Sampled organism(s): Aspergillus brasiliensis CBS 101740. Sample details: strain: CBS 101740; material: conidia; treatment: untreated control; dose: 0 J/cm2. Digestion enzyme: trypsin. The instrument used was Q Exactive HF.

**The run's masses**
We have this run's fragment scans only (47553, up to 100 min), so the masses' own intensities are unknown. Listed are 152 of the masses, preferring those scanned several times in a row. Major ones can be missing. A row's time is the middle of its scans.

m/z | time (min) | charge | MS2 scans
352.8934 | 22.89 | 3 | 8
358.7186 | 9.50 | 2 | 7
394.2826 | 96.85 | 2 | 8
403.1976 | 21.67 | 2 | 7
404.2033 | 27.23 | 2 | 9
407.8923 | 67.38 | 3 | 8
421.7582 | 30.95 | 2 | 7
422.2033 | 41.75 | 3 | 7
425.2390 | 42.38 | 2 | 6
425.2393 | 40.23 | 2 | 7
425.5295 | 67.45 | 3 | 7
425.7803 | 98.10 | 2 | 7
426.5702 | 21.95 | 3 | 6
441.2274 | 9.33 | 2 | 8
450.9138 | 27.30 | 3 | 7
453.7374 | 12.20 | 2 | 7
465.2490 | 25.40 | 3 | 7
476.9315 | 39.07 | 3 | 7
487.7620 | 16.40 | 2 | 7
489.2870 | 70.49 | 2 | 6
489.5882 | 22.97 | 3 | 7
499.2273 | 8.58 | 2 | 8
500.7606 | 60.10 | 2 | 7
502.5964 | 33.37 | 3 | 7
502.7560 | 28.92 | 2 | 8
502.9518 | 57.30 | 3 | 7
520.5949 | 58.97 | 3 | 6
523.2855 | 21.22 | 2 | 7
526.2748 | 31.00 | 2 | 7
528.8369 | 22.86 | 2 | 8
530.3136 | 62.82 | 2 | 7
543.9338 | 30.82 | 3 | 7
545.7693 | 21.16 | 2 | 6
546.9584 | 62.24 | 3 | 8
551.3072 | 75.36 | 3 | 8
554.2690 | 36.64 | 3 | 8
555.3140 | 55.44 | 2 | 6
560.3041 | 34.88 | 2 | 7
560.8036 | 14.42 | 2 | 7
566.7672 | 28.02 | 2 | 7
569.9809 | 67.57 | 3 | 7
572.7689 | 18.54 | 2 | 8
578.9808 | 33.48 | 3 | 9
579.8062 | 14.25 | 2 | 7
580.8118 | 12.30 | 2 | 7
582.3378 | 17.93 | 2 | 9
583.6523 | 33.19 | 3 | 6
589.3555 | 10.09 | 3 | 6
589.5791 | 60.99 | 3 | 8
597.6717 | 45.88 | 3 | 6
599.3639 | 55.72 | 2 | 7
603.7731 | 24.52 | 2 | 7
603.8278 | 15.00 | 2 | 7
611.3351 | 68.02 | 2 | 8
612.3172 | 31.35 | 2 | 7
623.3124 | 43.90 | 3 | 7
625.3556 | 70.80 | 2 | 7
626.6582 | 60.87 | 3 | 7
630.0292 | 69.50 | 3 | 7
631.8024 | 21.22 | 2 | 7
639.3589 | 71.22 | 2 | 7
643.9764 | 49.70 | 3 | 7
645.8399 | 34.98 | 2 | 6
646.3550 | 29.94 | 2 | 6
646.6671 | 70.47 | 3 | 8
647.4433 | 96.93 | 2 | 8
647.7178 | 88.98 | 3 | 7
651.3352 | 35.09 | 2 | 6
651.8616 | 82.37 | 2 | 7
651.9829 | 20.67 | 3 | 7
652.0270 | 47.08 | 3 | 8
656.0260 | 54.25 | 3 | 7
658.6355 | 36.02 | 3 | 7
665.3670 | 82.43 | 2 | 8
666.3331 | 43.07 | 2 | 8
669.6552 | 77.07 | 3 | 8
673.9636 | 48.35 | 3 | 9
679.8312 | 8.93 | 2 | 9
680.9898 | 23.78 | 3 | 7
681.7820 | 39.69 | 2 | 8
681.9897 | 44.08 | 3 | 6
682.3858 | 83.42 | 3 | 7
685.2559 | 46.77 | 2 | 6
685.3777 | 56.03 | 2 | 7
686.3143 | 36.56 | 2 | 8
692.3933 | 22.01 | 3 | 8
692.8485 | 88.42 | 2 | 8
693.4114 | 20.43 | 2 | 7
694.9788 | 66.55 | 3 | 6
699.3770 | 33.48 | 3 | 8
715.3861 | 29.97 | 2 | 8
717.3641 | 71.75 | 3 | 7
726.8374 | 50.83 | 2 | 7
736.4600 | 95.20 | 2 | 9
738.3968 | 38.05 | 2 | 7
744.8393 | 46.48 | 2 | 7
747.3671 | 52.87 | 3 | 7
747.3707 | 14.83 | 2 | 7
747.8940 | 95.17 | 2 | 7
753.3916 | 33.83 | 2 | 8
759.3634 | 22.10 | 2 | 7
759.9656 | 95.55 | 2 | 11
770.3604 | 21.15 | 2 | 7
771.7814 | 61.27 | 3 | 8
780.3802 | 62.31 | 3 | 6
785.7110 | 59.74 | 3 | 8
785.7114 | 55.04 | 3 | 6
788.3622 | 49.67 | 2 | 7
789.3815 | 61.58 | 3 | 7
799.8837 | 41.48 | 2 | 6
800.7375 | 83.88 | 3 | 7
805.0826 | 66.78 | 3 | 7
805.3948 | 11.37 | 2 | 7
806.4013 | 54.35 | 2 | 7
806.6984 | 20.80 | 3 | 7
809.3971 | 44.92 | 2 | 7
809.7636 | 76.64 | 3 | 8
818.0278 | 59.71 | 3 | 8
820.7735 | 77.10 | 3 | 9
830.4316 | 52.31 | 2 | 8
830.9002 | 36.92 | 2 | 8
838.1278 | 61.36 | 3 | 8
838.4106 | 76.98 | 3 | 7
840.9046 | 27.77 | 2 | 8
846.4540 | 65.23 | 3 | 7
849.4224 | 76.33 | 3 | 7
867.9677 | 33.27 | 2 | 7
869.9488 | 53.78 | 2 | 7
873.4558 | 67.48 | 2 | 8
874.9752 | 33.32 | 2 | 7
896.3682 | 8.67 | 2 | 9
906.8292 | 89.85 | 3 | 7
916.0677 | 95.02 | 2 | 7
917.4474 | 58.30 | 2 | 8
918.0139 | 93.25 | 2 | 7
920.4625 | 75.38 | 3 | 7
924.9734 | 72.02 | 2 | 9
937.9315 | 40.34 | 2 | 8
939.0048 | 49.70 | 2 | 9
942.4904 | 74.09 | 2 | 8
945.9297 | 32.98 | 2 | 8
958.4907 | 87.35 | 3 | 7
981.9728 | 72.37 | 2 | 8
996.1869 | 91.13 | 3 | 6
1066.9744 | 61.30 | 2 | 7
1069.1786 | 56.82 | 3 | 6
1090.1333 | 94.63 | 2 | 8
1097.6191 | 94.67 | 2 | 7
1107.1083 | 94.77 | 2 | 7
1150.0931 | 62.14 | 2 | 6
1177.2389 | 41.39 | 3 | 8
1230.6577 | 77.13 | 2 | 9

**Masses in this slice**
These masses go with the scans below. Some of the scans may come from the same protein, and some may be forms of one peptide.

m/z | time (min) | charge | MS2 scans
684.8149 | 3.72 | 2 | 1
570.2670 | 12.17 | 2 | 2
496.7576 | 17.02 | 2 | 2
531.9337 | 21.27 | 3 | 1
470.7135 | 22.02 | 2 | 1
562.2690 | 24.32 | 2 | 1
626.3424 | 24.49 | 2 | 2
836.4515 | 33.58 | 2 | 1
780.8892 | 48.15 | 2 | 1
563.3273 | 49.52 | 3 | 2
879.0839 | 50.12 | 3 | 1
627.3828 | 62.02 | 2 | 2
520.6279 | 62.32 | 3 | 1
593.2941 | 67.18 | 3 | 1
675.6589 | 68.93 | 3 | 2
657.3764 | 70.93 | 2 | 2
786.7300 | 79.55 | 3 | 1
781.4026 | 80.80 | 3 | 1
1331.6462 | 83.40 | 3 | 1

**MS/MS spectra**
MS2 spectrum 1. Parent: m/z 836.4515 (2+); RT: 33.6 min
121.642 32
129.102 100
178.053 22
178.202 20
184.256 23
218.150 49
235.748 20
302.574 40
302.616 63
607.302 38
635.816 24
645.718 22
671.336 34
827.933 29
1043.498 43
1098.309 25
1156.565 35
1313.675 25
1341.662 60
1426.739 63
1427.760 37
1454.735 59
Peak assignments:
| m/z | ion |
|---|---|
| 218.150 | y2 +KA |
| 1043.498 | b11 |
| 1156.565 | b12 +L |
| 607.302 | b13^2 +G |
| 635.816 | b14^2 +G |
| 1341.662 | b15 +A |
| 671.336 | b15^2 |
| 1454.735 | b16 +I |
| 1313.675 | a15 |
| 827.933 | p-NH3^2 |
Sequence: RPGGQQFSGGALGGAIKA, 90%

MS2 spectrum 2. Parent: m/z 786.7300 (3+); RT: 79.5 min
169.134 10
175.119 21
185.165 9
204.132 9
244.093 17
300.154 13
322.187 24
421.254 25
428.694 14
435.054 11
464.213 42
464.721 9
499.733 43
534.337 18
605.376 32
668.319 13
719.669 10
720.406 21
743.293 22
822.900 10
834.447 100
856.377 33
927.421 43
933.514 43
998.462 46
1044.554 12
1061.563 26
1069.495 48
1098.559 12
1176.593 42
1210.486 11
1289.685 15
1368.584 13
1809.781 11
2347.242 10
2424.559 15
Peak assignments:
| m/z | ion |
|---|---|
| 175.119 | y1 +R |
| 322.187 | y2 +F |
| 421.254 | y3 +V |
| 534.337 | y4 +I |
| 605.376 | y5 +A |
| 720.406 | y6 +D |
| 834.447 | y7 +N |
| 933.514 | y8 +V |
| 1061.563 | y9 +Q |
| 1176.593 | y10 +D |
| 1289.685 | y11 +L |
| 743.293 | b6 |
| 856.377 | b7 +L |
| 428.694 | b7^2 |
| 927.421 | b8 +A |
| 464.213 | b8^2 |
| 998.462 | b9 +A |
| 499.733 | b9^2 |
| 1069.495 | b10 +A |
| 1044.554 | y9-NH3 |
| 244.093 | int. DQ |
| 300.154 | int. ALD |
Sequence: M[Oxidation]ISHEELAAALDQVNDAIVFR, 99%

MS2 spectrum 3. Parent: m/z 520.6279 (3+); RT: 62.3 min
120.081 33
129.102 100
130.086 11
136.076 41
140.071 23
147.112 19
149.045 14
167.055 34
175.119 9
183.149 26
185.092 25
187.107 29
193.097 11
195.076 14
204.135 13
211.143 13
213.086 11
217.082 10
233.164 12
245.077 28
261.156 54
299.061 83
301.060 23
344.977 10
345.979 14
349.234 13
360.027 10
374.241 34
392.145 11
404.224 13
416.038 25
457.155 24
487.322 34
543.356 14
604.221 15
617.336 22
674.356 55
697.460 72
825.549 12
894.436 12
Peak assignments:
| m/z | ion |
|---|---|
| 147.112 | y1 +K |
| 204.135 | y2 +G |
| 261.156 | y3 +G |
| 374.241 | y4 +L |
| 487.322 | y5 +I |
| 697.460 | y7 +PI |
| 349.234 | y7^2 |
| 825.549 | y8 +K |
| 543.356 | y10^2 +FL |
| 129.102 | y1-H2O |
| 130.086 | y1-NH3 |
| 187.107 | y2-NH3 |
| 213.086 | b2-H2O |
| 457.155 | b4-H2O |
| 604.221 | b5-H2O |
| 392.145 | int. DEF |
| 120.081 | imm. F |
Sequence: ETDEFLKPIILGGK, 99%

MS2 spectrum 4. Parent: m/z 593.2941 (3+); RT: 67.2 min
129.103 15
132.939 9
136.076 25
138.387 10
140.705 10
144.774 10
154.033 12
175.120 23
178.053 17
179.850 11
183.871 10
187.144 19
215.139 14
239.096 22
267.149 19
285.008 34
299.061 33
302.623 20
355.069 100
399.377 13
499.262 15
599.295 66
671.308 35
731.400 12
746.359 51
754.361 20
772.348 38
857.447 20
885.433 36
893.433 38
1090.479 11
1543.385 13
Peak assignments:
| m/z | ion |
|---|---|
| 175.120 | y1 +R |
| 599.295 | y4 +FNY |
| 746.359 | y5 +F |
| 893.433 | y6 +F |
| 499.262 | b4 |
| 671.308 | b6 +GD |
| 772.348 | b7 +T |
| 885.433 | b8 +L |
| 754.361 | b7-H2O |
| 857.447 | a8 |
| 187.144 | int. TL-CO |
| 215.139 | int. TL |
| 136.076 | imm. Y |
Sequence: RVQDGDTLFFFNYR, 99%

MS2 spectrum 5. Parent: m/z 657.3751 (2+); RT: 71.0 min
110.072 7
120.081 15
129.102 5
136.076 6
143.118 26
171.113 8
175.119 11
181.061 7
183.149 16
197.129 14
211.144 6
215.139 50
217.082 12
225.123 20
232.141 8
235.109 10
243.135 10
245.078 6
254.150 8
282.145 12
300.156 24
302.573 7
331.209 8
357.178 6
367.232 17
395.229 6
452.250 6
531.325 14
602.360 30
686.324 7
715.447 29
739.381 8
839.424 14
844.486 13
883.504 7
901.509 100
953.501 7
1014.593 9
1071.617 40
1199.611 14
Peak assignments:
| m/z | ion |
|---|---|
| 175.119 | y1 +R |
| 232.141 | y2 +G |
| 331.209 | y3 +V |
| 531.325 | y5 +TV |
| 602.360 | y6 +A |
| 715.447 | y7 +I |
| 844.486 | y8 +E |
| 901.509 | y9 +G |
| 1014.593 | y10 +I |
| 1071.617 | y11 +G |
| 243.135 | b2 +EI |
| 300.156 | b3 +G |
| 883.504 | y9-H2O |
| 225.123 | b2-H2O |
| 282.145 | b3-H2O |
| 395.229 | b4-H2O |
| 452.250 | b5-H2O |
| 215.139 | a2 |
| 143.118 | int. IG-CO |
| 171.113 | int. IG |
| 357.178 | int. GIGE |
Sequence: EIGIGEIATVVGR, 99%

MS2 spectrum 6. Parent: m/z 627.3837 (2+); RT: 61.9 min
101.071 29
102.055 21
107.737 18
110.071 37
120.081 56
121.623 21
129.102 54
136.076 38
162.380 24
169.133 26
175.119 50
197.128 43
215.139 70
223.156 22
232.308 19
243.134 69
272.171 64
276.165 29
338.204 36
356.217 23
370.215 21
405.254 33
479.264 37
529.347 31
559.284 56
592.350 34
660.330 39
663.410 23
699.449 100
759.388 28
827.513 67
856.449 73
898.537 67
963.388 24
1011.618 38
Peak assignments:
| m/z | ion |
|---|---|
| 175.119 | y1 +R |
| 529.347 | y4 +ILQ |
| 699.449 | y6 +GI |
| 827.513 | y7 +Q |
| 898.537 | y8 +A |
| 1011.618 | y9 +L |
| 243.134 | b2 +EL |
| 356.217 | b3 +L |
| 338.204 | b3-H2O |
| 102.055 | a1 |
| 215.139 | a2 |
| 101.071 | imm. Q |
Sequence: ELLAQGIILQR, 99%
Probable co-eluting peptide: HLLDLVDDTPVTPGETR, 3+, precursor 626.66. Ions: y2 276.165, b4 479.264, y5 559.284, y6 660.330, y8 856.449

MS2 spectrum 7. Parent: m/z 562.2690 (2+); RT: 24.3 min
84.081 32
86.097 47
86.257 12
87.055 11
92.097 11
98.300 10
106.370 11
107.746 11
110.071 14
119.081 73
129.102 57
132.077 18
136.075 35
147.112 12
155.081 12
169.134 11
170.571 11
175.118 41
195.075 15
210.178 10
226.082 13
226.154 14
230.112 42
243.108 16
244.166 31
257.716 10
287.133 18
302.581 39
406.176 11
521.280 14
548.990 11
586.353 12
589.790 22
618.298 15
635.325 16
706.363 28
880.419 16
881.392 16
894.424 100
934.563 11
Peak assignments:
| m/z | ion |
|---|---|
| 175.118 | y1 +R |
| 521.280 | y4 +AFQ |
| 635.325 | y5 +N |
| 706.363 | y6 +A |
| 894.424 | y8 +GM |
| 230.112 | b2 +TQ |
| 287.133 | b3 +G |
| 618.298 | y5-NH3 |
| 87.055 | imm. N |
Sequence: TQGMANAFQR, 99%

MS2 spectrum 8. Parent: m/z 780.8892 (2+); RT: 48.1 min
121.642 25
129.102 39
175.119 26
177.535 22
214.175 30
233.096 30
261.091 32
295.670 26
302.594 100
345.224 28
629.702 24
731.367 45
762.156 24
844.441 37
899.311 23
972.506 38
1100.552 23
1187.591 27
Peak assignments:
| m/z | ion |
|---|---|
| 175.119 | y1 +R |
| 345.224 | y3 +GL |
| 731.367 | y6 +QEE |
| 844.441 | y7 +I |
| 972.506 | y8 +Q |
| 1100.552 | y9 +Q |
| 1187.591 | y10 +S |
| 261.091 | b2 +EM |
| 233.096 | a2 |
Sequence: EMLSQQIQEEGLR, 99%

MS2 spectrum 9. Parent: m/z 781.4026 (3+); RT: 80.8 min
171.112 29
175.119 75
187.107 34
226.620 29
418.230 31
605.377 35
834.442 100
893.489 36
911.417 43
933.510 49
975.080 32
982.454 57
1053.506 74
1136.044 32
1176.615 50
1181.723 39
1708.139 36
Against scan 2, this peptide measures about 15.98 Da lighter. Shared peaks include scan 2's y1, y5, y7, y8 and y10. Moved by the same mass: that scan's b10 to 1053.506.
Peak assignments:
| m/z | ion |
|---|---|
| 175.119 | y1 +R |
| 605.377 | y5 |
| 834.442 | y7 +ND |
| 933.510 | y8 +V |
| 1176.615 | y10 +DQ |
| 911.417 | b8 |
| 982.454 | b9 +A |
| 1053.506 | b10 +A |
Sequence: MISHEELAAALDQVNDAIVFR, 90%

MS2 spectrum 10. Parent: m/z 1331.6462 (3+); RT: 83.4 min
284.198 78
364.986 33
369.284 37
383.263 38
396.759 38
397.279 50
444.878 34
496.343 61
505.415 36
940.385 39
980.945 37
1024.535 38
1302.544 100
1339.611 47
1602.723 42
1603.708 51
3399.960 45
Peak assignments:
| m/z | ion |
|---|---|
| 1302.544 | y12 |
| 1603.708 | y15 +AET |
| 284.198 | b3 +VAL |
| 397.279 | b4 +I |
| 496.343 | b5 +V |
| 1339.611 | y13-CH4SO |
| 369.284 | a4 |
Sequence: VALIVIDGWGVAGPDSPKDGDAIAAAETPFM[Oxidation]SGFAEAN[Deamidated]SK as its M+1 isotope, 45%; alternatively VALIVIDGWGVAGPDSPKDGDAIAAAETPFM[Oxidation]SGFAEANSK as its M+2 isotope, 15%; alternatively other, 40%
The extra dalton could be deamidation or an isotope peak.

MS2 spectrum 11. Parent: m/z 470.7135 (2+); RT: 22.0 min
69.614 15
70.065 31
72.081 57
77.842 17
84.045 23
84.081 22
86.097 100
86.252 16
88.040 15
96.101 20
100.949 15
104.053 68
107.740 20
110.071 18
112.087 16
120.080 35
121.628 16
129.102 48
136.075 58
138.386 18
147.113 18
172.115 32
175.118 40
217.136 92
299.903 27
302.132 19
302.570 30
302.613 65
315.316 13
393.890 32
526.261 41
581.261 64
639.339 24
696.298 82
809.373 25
Peak assignments:
| m/z | ion |
|---|---|
| 175.118 | y1 +R |
| 581.261 | y4 +YNE |
| 696.298 | y5 +D |
| 809.373 | y6 +L |
| 217.136 | a2 |
| 84.045 | imm. E-H2O |
| 86.097 | imm. L/I |
| 88.040 | imm. D |
| 104.053 | imm. M |
| 112.087 | imm. R-NH3 |
| 136.075 | imm. Y |
Sequence: MLDYNER, 80%; alternatively other, 20%

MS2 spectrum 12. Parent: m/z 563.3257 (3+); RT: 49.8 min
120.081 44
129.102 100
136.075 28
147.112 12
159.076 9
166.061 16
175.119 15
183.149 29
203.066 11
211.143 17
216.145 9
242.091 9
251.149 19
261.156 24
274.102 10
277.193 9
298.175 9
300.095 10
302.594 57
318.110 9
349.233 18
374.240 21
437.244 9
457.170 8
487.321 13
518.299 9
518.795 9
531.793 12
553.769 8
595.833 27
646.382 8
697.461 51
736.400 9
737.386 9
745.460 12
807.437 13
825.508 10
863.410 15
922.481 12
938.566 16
Compared with scan 3, the neutral mass is about 128.09 Da heavier. The peaks in common include scan 3's y1, y3, y4, y5, y7 and y7^2.
Peak assignments:
| m/z | ion |
|---|---|
| 147.112 | y1 +K |
| 261.156 | y3 +GG |
| 374.240 | y4 +L |
| 487.321 | y5 +I |
| 697.461 | y7 +PI |
| 349.233 | y7^2 |
| 863.410 | b7 |
| 129.102 | y1-H2O |
| 518.299 | int. EFLK |
| 120.081 | imm. F |
Sequence: KETDEFLKPIILGGK, 90%

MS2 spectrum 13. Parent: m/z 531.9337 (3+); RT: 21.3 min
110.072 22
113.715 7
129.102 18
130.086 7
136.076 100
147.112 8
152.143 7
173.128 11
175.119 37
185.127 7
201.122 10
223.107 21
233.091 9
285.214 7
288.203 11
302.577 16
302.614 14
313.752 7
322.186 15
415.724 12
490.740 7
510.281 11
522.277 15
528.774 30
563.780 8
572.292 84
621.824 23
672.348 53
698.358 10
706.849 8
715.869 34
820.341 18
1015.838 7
Peak assignments:
| m/z | ion |
|---|---|
| 175.119 | y1 +R |
| 415.724 | y6^2 |
| 528.774 | y8^2 +PE |
| 572.292 | y9^2 +S |
| 621.824 | y10^2 +V |
| 672.348 | y11^2 +T |
| 715.869 | y12^2 +S |
| 563.780 | y9-NH3^2 |
| 706.849 | y12-H2O^2 |
| 233.091 | b2-H2O |
| 223.107 | a2 |
| 173.128 | int. TV-CO |
| 201.122 | int. TV |
| 136.076 | imm. Y |
Sequence: YSTVSPEQERLER, 99%

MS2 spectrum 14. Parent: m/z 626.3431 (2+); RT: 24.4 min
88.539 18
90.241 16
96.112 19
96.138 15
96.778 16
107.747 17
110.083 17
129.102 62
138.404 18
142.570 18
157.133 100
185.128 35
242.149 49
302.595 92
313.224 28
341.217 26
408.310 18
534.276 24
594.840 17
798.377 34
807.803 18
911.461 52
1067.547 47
Peak assignments:
| m/z | ion |
|---|---|
| 798.377 | y6 |
| 911.461 | y7 +I |
| 1067.547 | y9 +GV |
| 534.276 | y9^2 |
| 185.128 | b2 +AI |
| 242.149 | b3 +G |
| 341.217 | b4 +V |
| 129.102 | y1-H2O |
| 157.133 | a2 |
| 313.224 | a4 |
Sequence: AIGVIYEAC[Carbamidomethyl]KK, 90%

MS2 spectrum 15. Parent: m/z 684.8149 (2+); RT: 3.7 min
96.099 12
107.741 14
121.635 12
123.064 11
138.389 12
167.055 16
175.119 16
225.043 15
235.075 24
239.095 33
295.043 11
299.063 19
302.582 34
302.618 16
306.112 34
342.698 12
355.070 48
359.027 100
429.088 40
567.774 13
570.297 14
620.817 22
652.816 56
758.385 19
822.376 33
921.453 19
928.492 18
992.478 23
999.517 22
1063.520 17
Peak assignments:
| m/z | ion |
|---|---|
| 175.119 | y1 +R |
| 822.376 | y7 |
| 921.453 | y8 +V |
| 992.478 | y9 +A |
| 1063.520 | y10 +A |
| 235.075 | b2 +M[Oxidation]S |
| 306.112 | b3 +A |
| 999.517 | y10-CH4SO |
| 652.816 | p-CH4SO^2 |
Sequence: M[Oxidation]SAAAVGDKM[Oxidation]AER, 99%

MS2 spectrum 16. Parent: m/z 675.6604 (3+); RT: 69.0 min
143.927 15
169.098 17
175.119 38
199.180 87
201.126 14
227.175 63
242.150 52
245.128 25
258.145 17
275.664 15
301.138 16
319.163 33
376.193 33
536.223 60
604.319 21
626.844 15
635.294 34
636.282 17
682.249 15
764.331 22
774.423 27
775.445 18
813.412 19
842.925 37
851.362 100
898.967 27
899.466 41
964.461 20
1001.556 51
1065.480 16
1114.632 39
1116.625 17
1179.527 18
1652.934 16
Peak assignments:
| m/z | ion |
|---|---|
| 175.119 | y1 +R |
| 376.193 | y4 +GSG |
| 536.223 | y5 +C[Carbamidomethyl] |
| 635.294 | y6 +V |
| 764.331 | y7 +E |
| 851.362 | y8 +S |
| 964.461 | y9 +L |
| 1065.480 | y10 +T |
| 1179.527 | y11 +N |
| 242.150 | b3 +AGL |
Sequence: AGLIYEAQNTLSEVC[Carbamidomethyl]GSGR, 99%
Probable co-eluting peptide: LLLSSEEHLQVVAAMAGVR, 3+, precursor 675.04. Ions: b2 227.175, y6 604.319, y8 774.423, y10 1001.556, y11 1114.632

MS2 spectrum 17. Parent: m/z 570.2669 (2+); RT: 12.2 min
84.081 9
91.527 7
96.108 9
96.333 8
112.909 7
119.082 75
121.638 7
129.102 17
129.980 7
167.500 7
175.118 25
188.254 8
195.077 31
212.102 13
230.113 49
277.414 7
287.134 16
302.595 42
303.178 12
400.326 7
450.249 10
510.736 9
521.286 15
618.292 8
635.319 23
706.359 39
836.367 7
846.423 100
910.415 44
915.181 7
Against scan 7, the neutral mass is about 16.00 Da heavier. The peaks in common include scan 7's b2, b3, y1, y4, y5 and y6. Shifted by that mass: that scan's y8 to 910.415.
Peak assignments:
| m/z | ion |
|---|---|
| 175.118 | y1 +R |
| 303.178 | y2 +Q |
| 450.249 | y3 +F |
| 521.286 | y4 +A |
| 635.319 | y5 +N |
| 706.359 | y6 +A |
| 910.415 | y8 +GM[Oxidation] |
| 230.113 | b2 +TQ |
| 287.134 | b3 +G |
| 618.292 | y5-NH3 |
| 836.367 | y7-NH3 |
| 846.423 | y8-CH4SO |
| 212.102 | b2-H2O |
Sequence: TQGM[Oxidation]ANAFQR, 99%

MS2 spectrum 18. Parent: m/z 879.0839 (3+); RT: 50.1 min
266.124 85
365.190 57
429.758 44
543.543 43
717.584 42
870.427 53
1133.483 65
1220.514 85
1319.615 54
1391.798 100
Peak assignments:
| m/z | ion |
|---|---|
| 1133.483 | y11 |
| 1220.514 | y12 +S |
| 1319.615 | y13 +V |
Sequence: WDRVEIAM[Oxidation]QGIVSGEGEESSDPVK as its M+1 isotope, 50%; alternatively W[Oxidation]DRVEIAMQGIVSGEGEESSDPVK as its M+1 isotope, 10%; alternatively other, 40%
Localization is not certain.

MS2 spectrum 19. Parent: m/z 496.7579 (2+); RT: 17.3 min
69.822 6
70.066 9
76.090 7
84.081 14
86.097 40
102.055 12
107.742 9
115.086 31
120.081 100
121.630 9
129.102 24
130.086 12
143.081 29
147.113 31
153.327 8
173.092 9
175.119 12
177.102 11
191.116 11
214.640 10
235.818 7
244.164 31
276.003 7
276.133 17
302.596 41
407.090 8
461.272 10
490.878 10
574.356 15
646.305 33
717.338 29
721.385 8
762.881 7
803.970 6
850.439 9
Peak assignments:
| m/z | ion |
|---|---|
| 147.113 | y1 +K |
| 461.272 | y4 +NSI |
| 574.356 | y5 +L |
| 721.385 | y6 +M[Oxidation] |
| 850.439 | y7 +E |
| 143.081 | b2 +AA |
| 129.102 | y1-H2O |
| 130.086 | y1-NH3 |
| 115.086 | a2 |
| 84.081 | imm. K-NH3 |
| 86.097 | imm. L/I |
| 102.055 | imm. E |
Sequence: AAEM[Oxidation]LNSIK, 99%

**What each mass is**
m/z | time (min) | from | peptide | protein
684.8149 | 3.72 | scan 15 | M[Oxidation]SAAAVGDKM[Oxidation]AER | 2,3-bisphosphoglycerate-independent phosphoglycerate mutase (A0A1L9UK64)
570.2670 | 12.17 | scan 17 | TQGM[Oxidation]ANAFQR | NIP1
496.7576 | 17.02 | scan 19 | AAEM[Oxidation]LNSIK | NIP1
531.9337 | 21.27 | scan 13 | YSTVSPEQERLER | NIP1
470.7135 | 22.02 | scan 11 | MLDYNER (uncertain) | NIP1, if the peptide is right
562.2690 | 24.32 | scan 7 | TQGMANAFQR | NIP1
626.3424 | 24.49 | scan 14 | AIGVIYEAC[Carbamidomethyl]KK | 2,3-bisphosphoglycerate-independent phosphoglycerate mutase (A0A1L9UK64)
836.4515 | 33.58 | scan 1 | RPGGQQFSGGALGGAIKA | NIP1
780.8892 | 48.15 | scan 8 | EMLSQQIQEEGLR | NIP1
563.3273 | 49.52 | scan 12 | KETDEFLKPIILGGK | 2,3-bisphosphoglycerate-independent phosphoglycerate mutase (A0A1L9UK64)
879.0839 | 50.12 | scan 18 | WDRVEIAM[Oxidation]QGIVSGEGEESSDPVK as its M+1 isotope (uncertain) | 2,3-bisphosphoglycerate-independent phosphoglycerate mutase (A0A1L9UK64), if the peptide is right
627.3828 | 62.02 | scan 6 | ELLAQGIILQR | NIP1
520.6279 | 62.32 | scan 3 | ETDEFLKPIILGGK | 2,3-bisphosphoglycerate-independent phosphoglycerate mutase (A0A1L9UK64)
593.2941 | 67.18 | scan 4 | RVQDGDTLFFFNYR | 2,3-bisphosphoglycerate-independent phosphoglycerate mutase (A0A1L9UK64)
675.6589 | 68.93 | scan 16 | AGLIYEAQNTLSEVC[Carbamidomethyl]GSGR | NIP1
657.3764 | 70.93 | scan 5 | EIGIGEIATVVGR | 2,3-bisphosphoglycerate-independent phosphoglycerate mutase (A0A1L9UK64)
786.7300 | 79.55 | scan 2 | M[Oxidation]ISHEELAAALDQVNDAIVFR | NIP1
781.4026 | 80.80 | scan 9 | MISHEELAAALDQVNDAIVFR | NIP1
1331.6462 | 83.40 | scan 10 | VALIVIDGWGVAGPDSPKDGDAIAAAETPFM[Oxidation]SGFAEAN[Deamidated]SK as its M+1 isotope (only a guess) | 2,3-bisphosphoglycerate-independent phosphoglycerate mutase (A0A1L9UK64), if the peptide is right

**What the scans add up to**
- Scans 1, 2, 6, 7, 8, 9, 13, 16, 17 and 19: 8 peptides of Eukaryotic translation initiation factor 3 subunit C (NIP1, A0A1L9UYV2). These scans cover residues 552-570, 573-596, 683-691, 704-716, 752-772, 806-815 and 847-864 of its 864 residues. Scan 11 may belong here too.
- Scans 3, 4, 5, 12, 14 and 15: 6 peptides of 2,3-bisphosphoglycerate-independent phosphoglycerate mutase (ASPBRDRAFT_125061, A0A1L9UK64). These scans cover residues 183-195, 237-251, 254-267, 379-391 and 429-439 of its 520 residues. Scans 10 and 18 may belong here too.